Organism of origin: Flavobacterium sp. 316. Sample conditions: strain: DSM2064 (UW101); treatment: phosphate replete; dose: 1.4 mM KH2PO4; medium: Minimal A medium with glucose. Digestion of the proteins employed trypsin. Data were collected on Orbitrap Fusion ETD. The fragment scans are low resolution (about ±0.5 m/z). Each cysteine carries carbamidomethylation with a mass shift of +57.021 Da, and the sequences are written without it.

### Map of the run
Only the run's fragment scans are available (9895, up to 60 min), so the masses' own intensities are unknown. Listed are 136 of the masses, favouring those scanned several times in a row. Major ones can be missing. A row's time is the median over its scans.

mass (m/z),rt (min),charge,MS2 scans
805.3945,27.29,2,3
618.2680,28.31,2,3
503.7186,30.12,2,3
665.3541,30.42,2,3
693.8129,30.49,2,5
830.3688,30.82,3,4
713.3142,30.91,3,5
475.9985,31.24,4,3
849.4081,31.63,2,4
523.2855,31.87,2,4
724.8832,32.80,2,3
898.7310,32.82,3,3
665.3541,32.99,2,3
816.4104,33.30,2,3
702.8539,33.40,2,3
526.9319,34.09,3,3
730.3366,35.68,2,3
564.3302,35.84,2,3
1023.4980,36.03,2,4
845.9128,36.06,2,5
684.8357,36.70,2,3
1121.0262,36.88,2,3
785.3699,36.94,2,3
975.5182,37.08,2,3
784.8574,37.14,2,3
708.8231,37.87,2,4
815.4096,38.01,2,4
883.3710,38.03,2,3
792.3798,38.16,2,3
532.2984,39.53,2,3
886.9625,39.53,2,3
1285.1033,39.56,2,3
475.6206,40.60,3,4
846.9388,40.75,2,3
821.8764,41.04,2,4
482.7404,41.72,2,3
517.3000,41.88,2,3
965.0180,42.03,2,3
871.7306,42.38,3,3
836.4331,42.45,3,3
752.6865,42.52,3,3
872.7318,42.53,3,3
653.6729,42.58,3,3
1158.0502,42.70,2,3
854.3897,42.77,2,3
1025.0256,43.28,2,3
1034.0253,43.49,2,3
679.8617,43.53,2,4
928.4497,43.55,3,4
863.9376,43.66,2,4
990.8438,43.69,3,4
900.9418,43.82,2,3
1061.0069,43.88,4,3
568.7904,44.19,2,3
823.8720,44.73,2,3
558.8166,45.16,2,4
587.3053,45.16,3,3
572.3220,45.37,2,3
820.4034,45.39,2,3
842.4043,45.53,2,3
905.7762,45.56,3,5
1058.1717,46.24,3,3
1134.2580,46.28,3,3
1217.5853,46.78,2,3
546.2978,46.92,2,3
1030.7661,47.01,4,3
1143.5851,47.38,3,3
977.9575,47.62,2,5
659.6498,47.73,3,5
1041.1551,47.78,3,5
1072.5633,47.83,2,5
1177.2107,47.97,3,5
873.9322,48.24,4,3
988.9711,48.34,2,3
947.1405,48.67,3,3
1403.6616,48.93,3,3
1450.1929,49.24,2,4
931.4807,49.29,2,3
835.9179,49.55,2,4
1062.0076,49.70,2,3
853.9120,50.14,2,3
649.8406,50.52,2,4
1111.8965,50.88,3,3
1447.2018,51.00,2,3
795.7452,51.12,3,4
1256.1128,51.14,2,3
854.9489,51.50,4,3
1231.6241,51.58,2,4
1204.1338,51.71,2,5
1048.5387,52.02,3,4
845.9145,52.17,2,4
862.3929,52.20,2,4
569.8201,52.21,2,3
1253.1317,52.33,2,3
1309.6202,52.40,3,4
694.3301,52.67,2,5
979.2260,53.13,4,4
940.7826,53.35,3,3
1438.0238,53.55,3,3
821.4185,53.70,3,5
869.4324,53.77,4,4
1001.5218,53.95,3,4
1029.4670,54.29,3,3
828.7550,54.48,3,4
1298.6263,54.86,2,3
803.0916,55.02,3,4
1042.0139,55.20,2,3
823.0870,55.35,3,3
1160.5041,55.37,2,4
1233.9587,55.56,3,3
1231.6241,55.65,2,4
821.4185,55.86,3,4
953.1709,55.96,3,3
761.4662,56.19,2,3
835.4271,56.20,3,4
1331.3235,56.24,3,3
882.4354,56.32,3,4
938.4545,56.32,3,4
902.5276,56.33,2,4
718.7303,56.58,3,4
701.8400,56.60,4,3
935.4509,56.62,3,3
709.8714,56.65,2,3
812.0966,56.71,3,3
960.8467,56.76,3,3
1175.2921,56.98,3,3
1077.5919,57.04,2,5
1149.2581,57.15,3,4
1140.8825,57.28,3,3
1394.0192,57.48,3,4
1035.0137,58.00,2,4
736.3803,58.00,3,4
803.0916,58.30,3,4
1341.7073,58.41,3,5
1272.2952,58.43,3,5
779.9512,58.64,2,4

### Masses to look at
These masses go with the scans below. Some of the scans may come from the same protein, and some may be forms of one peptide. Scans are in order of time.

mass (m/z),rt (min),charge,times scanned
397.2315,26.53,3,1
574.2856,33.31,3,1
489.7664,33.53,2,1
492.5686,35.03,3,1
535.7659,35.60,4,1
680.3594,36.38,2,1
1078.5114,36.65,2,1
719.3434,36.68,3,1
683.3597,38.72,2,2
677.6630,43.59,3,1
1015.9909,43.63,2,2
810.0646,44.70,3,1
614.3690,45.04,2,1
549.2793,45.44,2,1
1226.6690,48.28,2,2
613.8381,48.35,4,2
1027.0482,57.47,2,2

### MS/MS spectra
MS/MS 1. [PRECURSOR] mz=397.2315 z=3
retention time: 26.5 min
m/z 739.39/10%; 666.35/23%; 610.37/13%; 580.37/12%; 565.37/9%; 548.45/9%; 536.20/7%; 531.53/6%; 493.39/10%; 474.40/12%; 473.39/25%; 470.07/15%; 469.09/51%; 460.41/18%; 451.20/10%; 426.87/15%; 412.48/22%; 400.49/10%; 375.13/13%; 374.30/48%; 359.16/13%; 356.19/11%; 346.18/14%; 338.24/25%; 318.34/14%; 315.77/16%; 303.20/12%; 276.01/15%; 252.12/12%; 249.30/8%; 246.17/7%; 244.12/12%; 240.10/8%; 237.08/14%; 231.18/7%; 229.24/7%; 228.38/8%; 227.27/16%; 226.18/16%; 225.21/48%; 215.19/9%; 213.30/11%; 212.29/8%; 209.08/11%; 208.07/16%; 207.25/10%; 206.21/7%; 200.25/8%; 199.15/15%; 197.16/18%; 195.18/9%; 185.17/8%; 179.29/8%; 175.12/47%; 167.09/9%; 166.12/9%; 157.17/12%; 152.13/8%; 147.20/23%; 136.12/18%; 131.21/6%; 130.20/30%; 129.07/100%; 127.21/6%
Putative peptide: SHLLEHVAKR
Confidence: 99%
Fragment annotation:
152.13	y2^2
157.17	y1-H2O
175.12	y1
197.16	a2
225.21	b2
303.20	y2
338.24	b3
359.16	b6^2
374.30	y3
375.13	y3+i
426.87	y7^2
473.39	y4
580.37	b5
610.37	y5
739.39	y6

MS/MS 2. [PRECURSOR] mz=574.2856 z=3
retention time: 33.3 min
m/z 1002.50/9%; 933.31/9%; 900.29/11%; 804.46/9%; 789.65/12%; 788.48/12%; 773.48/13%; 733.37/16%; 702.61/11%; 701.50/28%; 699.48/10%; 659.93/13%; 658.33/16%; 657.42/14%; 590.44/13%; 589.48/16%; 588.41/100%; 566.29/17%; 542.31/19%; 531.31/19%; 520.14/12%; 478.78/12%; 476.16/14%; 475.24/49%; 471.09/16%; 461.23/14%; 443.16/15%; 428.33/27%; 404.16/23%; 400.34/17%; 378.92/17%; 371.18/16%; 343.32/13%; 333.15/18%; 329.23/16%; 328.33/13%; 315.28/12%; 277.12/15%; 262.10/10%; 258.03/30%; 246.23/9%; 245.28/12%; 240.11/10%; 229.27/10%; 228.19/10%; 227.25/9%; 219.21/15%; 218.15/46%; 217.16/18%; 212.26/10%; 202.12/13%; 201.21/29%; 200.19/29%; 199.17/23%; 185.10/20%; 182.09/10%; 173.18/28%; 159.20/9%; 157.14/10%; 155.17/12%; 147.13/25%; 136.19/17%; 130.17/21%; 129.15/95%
Putative peptide: AKAEAADM[Oxidation]Q[Deamidated]SILAADAK
Confidence: 90%
Fragment annotation:
129.15	y1-H2O
136.19	b3^2
147.13	y1
200.19	b2
218.15	y2
329.23	b7^2
333.15	y3
404.16	y4
475.24	y5
476.16	y5+i
542.31	b6
588.41	y6
589.48	y6+i
657.42	b7
701.50	y7
702.61	y7+i
788.48	y8
804.46	b8

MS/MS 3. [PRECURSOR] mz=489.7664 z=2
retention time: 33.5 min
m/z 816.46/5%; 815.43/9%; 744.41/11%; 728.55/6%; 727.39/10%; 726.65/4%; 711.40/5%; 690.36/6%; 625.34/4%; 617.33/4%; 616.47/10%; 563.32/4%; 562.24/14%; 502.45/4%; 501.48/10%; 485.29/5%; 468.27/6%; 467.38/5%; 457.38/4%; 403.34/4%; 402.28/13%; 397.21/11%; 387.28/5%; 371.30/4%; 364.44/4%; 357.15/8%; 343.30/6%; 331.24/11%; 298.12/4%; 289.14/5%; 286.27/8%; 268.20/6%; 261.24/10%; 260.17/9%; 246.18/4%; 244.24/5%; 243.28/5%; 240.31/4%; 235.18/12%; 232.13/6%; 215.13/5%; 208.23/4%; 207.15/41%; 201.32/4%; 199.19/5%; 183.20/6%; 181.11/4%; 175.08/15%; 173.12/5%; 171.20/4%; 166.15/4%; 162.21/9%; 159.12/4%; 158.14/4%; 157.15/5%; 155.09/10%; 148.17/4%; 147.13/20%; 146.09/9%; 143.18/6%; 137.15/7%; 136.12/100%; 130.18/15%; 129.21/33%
Putative peptide: YAQDVAALK
Confidence: 99%
Fragment annotation:
129.21	y1-H2O
147.13	y1
207.15	a2
235.18	b2
243.28	y2-NH3
260.17	y2
331.24	y3
402.28	y4
403.34	y4+i
501.48	y5
502.45	y5+i
616.47	y6
617.33	y6+i
727.39	y7-NH3
728.55	y7-NH3+i
744.41	y7
815.43	y8
816.46	y8+i

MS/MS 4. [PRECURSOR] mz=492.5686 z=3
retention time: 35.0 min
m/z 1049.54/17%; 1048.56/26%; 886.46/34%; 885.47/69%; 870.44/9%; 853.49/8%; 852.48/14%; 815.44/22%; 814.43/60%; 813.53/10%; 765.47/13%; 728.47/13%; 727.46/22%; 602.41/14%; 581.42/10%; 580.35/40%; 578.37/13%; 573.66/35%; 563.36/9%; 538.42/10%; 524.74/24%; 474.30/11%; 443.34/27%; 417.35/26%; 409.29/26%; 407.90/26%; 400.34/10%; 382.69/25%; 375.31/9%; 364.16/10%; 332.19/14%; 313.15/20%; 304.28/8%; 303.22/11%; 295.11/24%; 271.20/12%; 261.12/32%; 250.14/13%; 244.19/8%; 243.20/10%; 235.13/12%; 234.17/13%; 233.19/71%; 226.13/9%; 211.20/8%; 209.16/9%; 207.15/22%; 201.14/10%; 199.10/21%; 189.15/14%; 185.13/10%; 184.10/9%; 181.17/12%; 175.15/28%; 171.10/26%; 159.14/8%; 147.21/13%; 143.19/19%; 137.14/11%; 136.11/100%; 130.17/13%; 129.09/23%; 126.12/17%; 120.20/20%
Putative peptide: ESNPYASFYNKR
Confidence: 99%
Fragment annotation:
120.20	imm. F
136.11	imm. Y
175.15	y1
189.15	a2
199.10	b2-H2O
209.16	y3^2
303.22	y2
313.15	b3-H2O
375.31	b7^2
407.90	y6^2
417.35	y3
443.34	y7^2
524.74	y8^2
573.66	y9^2
578.37	b10-H2O^2
580.35	y4
581.42	y4+i
727.46	y5
728.47	y5+i
814.43	y6
815.44	y6+i
885.47	y7
886.46	y7+i
1048.56	y8
1049.54	y8+i

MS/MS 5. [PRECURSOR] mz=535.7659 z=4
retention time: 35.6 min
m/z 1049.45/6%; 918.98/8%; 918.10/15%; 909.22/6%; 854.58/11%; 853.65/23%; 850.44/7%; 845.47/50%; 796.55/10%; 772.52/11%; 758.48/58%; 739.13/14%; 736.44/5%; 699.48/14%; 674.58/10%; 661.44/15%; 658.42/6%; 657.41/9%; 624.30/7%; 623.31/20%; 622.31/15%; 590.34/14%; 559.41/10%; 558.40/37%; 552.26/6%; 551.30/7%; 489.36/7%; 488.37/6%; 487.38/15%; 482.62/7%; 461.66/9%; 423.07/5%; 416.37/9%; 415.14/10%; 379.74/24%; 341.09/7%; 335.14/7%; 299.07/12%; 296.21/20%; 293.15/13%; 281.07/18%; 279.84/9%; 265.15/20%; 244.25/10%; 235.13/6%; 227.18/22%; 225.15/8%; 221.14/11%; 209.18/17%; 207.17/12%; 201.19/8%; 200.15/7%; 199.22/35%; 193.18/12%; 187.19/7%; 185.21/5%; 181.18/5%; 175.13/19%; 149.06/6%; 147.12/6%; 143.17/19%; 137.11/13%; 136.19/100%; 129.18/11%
Putative peptide: AAYENDEGRYAQDVAALKR
Confidence: 99%
Fragment annotation:
136.19	imm. Y
143.17	b2
175.13	y1
244.25	y4^2
279.84	y5^2
487.38	y4
488.37	y4+i
558.40	y5
559.41	y5+i
657.41	y6
674.58	y12^2
739.13	y13^2
772.52	y7
796.55	y14^2
850.44	b8
853.65	y15^2
918.10	y16^2

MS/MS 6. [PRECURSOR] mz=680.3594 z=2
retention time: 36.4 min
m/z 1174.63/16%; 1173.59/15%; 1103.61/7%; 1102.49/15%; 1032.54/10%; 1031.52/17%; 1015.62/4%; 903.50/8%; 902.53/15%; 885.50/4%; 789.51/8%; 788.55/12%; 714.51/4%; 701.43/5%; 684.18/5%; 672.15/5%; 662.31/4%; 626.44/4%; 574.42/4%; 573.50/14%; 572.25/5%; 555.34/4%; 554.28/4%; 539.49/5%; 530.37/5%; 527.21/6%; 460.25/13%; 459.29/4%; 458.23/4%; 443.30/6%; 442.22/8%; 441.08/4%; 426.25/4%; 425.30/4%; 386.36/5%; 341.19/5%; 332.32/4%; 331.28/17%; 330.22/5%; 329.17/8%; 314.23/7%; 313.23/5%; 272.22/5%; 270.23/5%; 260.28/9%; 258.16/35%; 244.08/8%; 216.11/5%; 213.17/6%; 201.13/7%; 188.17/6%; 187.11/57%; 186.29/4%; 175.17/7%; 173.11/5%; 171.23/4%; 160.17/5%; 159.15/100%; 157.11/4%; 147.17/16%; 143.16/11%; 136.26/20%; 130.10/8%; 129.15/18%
Putative peptide: SVAAENSQIEALK
Confidence: 99%
Fragment annotation:
129.15	y1-H2O
147.17	y1
159.15	a2
187.11	b2
258.16	b3
260.28	y2
313.23	y3-H2O
314.23	y3-NH3
329.17	b4
331.28	y3
442.22	y4-H2O
458.23	b5
460.25	y4
554.28	b6-H2O
572.25	b6
573.50	y5
574.42	y5+i
701.43	y6
788.55	y7
789.51	y7+i
885.50	y8-NH3
902.53	y8
903.50	y8+i
1031.52	y9
1032.54	y9+i
1102.49	y10
1103.61	y10+i
1173.59	y11

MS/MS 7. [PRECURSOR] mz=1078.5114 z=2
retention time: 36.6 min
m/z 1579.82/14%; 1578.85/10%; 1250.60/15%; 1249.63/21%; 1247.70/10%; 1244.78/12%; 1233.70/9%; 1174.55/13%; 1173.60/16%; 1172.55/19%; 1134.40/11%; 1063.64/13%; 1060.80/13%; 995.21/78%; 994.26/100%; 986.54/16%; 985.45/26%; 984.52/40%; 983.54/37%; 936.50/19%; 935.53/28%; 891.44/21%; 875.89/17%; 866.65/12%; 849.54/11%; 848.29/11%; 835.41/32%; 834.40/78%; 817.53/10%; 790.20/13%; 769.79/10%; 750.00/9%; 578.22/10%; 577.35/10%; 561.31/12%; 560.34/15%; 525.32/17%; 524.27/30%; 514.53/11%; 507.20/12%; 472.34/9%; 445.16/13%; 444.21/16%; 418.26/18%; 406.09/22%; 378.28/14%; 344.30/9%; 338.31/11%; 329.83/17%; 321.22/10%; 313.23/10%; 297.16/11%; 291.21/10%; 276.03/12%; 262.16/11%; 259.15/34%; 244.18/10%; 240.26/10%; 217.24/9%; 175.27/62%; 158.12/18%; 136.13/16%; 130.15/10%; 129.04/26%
Putative peptide: SGNFTASNQGEKTPNVWYR
Confidence: 99%
Fragment annotation:
136.13	imm. Y
158.12	y1-NH3
175.27	y1
259.15	b3
321.22	y2-NH3
338.31	y2
378.28	a4
406.09	b4
507.20	b5
524.27	y3
560.34	b6-H2O
578.22	b6
834.40	y6
835.41	y6+i
875.89	y15^2
935.53	y7
936.50	y7+i
1063.64	y8
1249.63	y10
1250.60	y10+i
1578.85	y13

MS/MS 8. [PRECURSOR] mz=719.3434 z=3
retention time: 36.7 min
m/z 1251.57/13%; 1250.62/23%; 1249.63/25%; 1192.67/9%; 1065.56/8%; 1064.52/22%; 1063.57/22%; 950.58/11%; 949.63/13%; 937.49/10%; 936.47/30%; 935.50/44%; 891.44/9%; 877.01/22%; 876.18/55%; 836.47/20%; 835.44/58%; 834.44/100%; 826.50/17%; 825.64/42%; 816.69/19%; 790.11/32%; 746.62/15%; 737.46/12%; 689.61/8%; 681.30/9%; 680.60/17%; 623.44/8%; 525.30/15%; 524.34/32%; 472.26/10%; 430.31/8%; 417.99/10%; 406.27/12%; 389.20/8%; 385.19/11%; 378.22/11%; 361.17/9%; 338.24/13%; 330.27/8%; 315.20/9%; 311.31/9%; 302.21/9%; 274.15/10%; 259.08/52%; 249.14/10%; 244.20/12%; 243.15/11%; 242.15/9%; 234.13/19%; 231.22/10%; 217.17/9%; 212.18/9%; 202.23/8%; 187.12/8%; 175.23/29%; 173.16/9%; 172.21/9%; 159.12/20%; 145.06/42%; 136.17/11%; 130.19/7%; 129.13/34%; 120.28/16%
The same neutral mass as scan 7, in a different charge state and at about the same time. The peaks in common include that scan's y1, y2, y3, y6, y7, y8, y10 and y15^2.
Putative peptide: SGNFTASNQGEKTPNVWYR
Confidence: 99%
Fragment annotation:
136.17	imm. Y
145.06	b2
159.12	imm. W
175.23	y1
242.15	b3-NH3
259.08	b3
338.24	y2
378.22	a4
389.20	b4-NH3
406.27	b4
524.34	y3
525.30	y3+i
623.44	y4
689.61	y11^2
737.46	y5
746.62	y12^2
790.11	y13^2
825.64	y14^2
834.44	y6
835.44	y6+i
876.18	y15^2
935.50	y7
936.47	y7+i
949.63	y16^2
1063.57	y8
1192.67	y9
1249.63	y10
1250.62	y10+i

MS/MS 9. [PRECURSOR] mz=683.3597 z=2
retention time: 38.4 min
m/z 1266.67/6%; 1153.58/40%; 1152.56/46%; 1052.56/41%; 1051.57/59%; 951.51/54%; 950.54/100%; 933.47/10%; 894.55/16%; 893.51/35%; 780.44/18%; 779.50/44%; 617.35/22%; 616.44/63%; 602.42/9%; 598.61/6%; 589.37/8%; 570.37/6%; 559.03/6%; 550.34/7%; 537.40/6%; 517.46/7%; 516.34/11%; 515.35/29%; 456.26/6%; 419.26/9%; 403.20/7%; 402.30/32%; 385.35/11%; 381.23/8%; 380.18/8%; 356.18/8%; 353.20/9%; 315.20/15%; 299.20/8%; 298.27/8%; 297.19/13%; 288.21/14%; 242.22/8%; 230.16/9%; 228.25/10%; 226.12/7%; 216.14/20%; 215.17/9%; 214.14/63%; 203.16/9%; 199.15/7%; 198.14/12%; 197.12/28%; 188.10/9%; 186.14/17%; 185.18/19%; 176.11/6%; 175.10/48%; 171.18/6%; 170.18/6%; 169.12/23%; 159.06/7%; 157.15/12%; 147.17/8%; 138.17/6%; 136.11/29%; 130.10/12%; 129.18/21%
Putative peptide: VNTTGNYTINLR
Confidence: 99%
Fragment annotation:
136.11	imm. Y
157.15	y1-H2O
175.10	y1
197.12	b2-NH3
214.14	b2
288.21	y2
297.19	b3-H2O
315.20	b3
402.30	y3
403.20	y3+i
456.26	b5-NH3
515.35	y4
516.34	y4+i
570.37	b6-NH3
616.44	y5
617.35	y5+i
779.50	y6
780.44	y6+i
893.51	y7
894.55	y7+i
933.47	y8-NH3
950.54	y8
951.51	y8+i
1051.57	y9
1052.56	y9+i
1152.56	y10
1153.58	y10+i
1266.67	y11

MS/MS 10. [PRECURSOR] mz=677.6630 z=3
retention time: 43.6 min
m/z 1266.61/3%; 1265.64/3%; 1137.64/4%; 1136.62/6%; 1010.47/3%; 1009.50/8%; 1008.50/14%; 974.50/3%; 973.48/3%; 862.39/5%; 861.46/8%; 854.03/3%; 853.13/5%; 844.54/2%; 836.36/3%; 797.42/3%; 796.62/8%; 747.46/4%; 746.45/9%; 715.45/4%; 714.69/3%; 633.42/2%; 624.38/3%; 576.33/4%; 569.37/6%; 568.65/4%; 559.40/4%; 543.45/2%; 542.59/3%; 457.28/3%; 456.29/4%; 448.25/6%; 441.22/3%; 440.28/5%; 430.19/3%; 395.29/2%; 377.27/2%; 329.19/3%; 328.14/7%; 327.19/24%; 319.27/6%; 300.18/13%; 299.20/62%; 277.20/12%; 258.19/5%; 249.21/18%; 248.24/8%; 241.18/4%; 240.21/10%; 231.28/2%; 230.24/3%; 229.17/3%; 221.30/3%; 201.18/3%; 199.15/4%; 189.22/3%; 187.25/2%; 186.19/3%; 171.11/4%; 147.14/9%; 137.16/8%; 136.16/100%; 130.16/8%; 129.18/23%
Putative peptide: YYIYYEKFDGLQEATK
Confidence: 99%
Fragment annotation:
129.18	y1-H2O
136.16	imm. Y
147.14	y1
230.24	y2-H2O
248.24	y2
299.20	a2
319.27	y3
327.19	b2
440.28	b3
448.25	y4
576.33	y5
633.42	y11^2
746.45	y7
747.46	y7+i
796.62	y13^2
853.13	y14^2
861.46	y8
862.39	y8+i
1008.50	y9
1009.50	y9+i
1136.62	y10
1137.64	y10+i
1265.64	y11
1266.61	y11+i

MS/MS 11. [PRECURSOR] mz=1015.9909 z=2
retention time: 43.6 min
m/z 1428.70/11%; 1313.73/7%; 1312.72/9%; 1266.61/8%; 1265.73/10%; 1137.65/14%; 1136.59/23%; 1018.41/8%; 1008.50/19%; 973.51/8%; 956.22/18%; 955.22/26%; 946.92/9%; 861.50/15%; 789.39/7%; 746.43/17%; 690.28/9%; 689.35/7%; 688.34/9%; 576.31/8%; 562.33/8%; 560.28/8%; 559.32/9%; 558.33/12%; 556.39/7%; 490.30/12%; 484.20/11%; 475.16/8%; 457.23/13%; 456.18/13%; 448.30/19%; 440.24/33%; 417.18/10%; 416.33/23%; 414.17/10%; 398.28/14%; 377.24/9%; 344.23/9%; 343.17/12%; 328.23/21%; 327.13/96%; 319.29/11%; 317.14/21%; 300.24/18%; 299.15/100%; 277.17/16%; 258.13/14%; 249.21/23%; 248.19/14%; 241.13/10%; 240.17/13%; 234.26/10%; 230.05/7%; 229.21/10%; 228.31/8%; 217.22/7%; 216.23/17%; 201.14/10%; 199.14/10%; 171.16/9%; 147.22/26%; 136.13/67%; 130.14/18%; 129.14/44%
Same neutral mass as scan 10, in a different charge state and at about the same time. The peaks in common include that scan's y3, y4, y5, y7, y8, y9, y10 and y11.
Putative peptide: YYIYYEKFDGLQEATK
Confidence: 99%
Fragment annotation:
129.14	y1-H2O
147.22	y1
248.19	y2
299.15	a2
319.29	y3
327.13	b2
440.24	b3
448.30	y4
558.33	y5-H2O
576.31	y5
746.43	y7
861.50	y8
1008.50	y9
1136.59	y10
1137.65	y10+i
1265.73	y11
1266.61	y11+i
1428.70	y12

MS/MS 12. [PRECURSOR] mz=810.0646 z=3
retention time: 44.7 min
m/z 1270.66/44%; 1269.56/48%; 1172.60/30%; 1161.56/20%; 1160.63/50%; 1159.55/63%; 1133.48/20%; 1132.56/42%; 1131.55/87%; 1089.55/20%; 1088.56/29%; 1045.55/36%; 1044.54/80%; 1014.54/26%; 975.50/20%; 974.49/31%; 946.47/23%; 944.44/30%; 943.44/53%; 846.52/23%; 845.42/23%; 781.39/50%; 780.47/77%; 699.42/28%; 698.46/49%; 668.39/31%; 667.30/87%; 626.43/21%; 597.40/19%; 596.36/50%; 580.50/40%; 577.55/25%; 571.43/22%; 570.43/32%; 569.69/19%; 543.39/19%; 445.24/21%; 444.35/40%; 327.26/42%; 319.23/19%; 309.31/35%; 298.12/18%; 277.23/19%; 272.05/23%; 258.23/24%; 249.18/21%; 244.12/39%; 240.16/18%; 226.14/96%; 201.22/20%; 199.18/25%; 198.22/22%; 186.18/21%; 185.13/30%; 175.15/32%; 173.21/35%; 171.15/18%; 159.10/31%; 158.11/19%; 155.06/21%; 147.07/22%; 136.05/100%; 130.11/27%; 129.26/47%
Putative peptide: RQWVQFENAPQTYLANYSGR
Confidence: 99%
Fragment annotation:
129.26	a1
136.05	imm. Y
158.11	y1-NH3
159.10	imm. W
175.15	y1
319.23	y3
570.43	b4
580.50	b9^2
596.36	y5
597.40	y5+i
626.43	y11-H2O^2
667.30	y6
668.39	y6+i
698.46	b5
699.42	b5+i
780.47	y7
781.39	y7+i
845.42	b6
943.44	y8
944.44	y8+i
946.47	a7
974.49	b7
975.50	b7+i
1044.54	y9
1045.55	y9+i
1088.56	b8
1089.55	b8+i
1159.55	b9
1160.63	b9+i
1172.60	y10
1269.56	y11
1270.66	y11+i

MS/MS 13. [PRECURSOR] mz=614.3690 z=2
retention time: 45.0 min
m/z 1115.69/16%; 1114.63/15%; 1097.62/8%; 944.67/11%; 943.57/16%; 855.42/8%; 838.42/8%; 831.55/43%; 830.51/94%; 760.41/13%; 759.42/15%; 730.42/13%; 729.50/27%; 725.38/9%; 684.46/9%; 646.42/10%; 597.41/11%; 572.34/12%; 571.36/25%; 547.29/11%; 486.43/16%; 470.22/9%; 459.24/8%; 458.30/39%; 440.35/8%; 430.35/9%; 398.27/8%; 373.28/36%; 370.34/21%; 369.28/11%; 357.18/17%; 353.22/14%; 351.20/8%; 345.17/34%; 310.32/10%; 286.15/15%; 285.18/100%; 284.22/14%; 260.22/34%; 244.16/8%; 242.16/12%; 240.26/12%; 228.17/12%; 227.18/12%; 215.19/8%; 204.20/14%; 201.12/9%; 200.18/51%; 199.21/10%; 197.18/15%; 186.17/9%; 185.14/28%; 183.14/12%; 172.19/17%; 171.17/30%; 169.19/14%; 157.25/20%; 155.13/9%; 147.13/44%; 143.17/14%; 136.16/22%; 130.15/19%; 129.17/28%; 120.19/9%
Putative peptide: NIGSEALGLLIK
Confidence: 98%
Fragment annotation:
129.17	y1-H2O
147.13	y1
200.18	a2
228.17	b2
242.16	y2-H2O
260.22	y2
285.18	b3
373.28	y3
486.43	y4
725.38	b8-NH3
838.42	b9-NH3
855.42	b9
943.57	y9
944.67	y9+i

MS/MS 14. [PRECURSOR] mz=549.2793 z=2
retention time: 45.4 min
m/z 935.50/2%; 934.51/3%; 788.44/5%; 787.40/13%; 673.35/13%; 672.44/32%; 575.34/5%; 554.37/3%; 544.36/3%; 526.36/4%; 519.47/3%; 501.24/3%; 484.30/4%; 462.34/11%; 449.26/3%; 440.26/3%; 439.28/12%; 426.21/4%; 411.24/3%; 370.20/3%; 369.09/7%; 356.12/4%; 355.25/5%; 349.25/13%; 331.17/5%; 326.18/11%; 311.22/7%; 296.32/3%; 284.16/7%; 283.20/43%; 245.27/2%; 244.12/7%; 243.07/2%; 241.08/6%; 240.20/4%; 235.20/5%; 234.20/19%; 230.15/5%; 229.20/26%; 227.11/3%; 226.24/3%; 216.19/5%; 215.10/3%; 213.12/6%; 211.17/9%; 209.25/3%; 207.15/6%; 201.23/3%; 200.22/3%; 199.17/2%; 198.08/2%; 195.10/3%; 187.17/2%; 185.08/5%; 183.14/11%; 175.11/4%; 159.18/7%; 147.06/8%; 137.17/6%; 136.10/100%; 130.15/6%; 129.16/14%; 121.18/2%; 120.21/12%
Putative peptide: YFDPLLDSK
Confidence: 99%
Fragment annotation:
120.21	imm. F
129.16	y1-H2O
147.06	y1
216.19	y2-H2O
234.20	y2
283.20	a2
311.22	b2
331.17	y3-H2O
349.25	y3
426.21	b3
462.34	y4
575.34	y5
672.44	y6
673.35	y6+i
787.40	y7
788.44	y7+i
934.51	y8

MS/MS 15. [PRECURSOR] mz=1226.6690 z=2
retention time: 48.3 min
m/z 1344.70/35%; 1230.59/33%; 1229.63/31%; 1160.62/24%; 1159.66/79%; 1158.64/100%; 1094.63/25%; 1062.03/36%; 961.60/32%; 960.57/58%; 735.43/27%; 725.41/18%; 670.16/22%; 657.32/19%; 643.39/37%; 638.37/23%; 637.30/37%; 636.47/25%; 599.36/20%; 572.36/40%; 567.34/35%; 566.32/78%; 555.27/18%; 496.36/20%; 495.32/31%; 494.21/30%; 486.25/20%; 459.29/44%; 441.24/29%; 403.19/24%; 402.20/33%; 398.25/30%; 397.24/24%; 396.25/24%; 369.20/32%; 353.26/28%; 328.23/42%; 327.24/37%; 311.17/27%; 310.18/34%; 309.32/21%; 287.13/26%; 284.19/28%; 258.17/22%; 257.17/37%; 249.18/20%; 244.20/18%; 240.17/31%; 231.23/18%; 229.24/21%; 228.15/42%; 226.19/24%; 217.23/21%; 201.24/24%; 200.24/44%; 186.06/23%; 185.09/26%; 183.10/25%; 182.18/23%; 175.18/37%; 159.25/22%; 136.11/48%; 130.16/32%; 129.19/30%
Putative peptide: no peptide assigned

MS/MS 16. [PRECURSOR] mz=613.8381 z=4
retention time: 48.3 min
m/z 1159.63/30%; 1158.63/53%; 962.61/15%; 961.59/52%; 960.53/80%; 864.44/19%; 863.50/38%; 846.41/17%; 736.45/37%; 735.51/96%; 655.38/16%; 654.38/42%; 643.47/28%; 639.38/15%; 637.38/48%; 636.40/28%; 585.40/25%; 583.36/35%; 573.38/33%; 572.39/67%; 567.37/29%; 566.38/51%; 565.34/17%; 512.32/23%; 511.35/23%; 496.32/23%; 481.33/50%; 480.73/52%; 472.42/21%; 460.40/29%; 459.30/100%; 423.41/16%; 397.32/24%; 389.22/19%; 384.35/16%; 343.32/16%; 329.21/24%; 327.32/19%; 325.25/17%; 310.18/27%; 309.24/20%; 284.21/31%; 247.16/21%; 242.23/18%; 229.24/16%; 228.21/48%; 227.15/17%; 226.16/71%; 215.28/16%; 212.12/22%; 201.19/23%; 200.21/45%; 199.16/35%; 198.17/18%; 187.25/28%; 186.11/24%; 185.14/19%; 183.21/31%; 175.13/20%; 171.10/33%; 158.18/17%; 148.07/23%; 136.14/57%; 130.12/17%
Putative peptide: no peptide assigned

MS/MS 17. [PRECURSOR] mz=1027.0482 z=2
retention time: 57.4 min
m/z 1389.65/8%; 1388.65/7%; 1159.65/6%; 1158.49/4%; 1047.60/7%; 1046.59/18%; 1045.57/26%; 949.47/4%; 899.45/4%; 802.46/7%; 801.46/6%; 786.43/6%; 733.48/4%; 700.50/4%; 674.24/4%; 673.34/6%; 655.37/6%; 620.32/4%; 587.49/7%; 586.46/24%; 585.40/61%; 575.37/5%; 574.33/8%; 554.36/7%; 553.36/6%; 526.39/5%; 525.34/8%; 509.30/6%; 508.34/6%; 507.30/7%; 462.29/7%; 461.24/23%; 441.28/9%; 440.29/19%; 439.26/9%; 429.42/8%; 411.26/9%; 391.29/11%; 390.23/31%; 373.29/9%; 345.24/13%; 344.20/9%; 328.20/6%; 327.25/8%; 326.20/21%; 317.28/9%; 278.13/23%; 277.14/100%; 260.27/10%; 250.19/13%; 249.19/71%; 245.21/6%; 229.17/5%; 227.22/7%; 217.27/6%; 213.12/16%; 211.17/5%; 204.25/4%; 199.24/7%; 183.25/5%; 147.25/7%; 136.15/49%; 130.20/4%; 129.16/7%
Putative peptide: no peptide assigned

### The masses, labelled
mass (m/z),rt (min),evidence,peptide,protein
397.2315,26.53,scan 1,SHLLEHVAKR,folB
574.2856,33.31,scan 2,AKAEAADM[Oxidation]Q[Deamidated]SILAADAK,Protein involved in gliding motility SprD (A0ABY0LC92)
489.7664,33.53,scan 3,YAQDVAALK,Protein involved in gliding motility SprD (A0ABY0LC92)
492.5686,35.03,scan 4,ESNPYASFYNKR,Protein involved in gliding motility SprD (A0ABY0LC92)
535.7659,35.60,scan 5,AAYENDEGRYAQDVAALKR,Protein involved in gliding motility SprD (A0ABY0LC92)
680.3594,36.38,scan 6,SVAAENSQIEALK,a variant or close relative of Protein involved in gliding motility SprD (A0ABY0LC92)
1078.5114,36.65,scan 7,SGNFTASNQGEKTPNVWYR,Soluble aldose sugar dehydrogenase YliI (A0AAC9GK20)
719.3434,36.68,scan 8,SGNFTASNQGEKTPNVWYR,Soluble aldose sugar dehydrogenase YliI (A0AAC9GK20)
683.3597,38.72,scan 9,VNTTGNYTINLR,Soluble aldose sugar dehydrogenase YliI (A0AAC9GK20)
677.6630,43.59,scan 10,YYIYYEKFDGLQEATK,Protein involved in gliding motility SprD (A0ABY0LC92)
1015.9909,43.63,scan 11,YYIYYEKFDGLQEATK,Protein involved in gliding motility SprD (A0ABY0LC92)
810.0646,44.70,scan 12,RQWVQFENAPQTYLANYSGR,Protein involved in gliding motility SprD (A0ABY0LC92)
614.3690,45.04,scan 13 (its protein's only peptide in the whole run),NIGSEALGLLIK,speG (rests on one peptide)
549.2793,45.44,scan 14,YFDPLLDSK,Cna_B_2 domain containing protein (A0ABY0LI99)
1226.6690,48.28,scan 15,not assigned,-
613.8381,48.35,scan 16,not assigned,-
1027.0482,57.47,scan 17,not assigned,-

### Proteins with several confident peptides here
- Scans 2, 3, 4, 5, 6, 10, 11 and 12: 7 peptides of Protein involved in gliding motility SprD (SAMN02927916_0929, A0ABY0LC92, Flavobacterium anhuiense) or of its close relatives.
- Scans 7, 8 and 9: 2 peptides of Soluble aldose sugar dehydrogenase YliI (yliI_2, A0AAC9GK20, Flavobacterium anhuiense). These scans cover residues 526-544 and 724-735 of its 971 residues.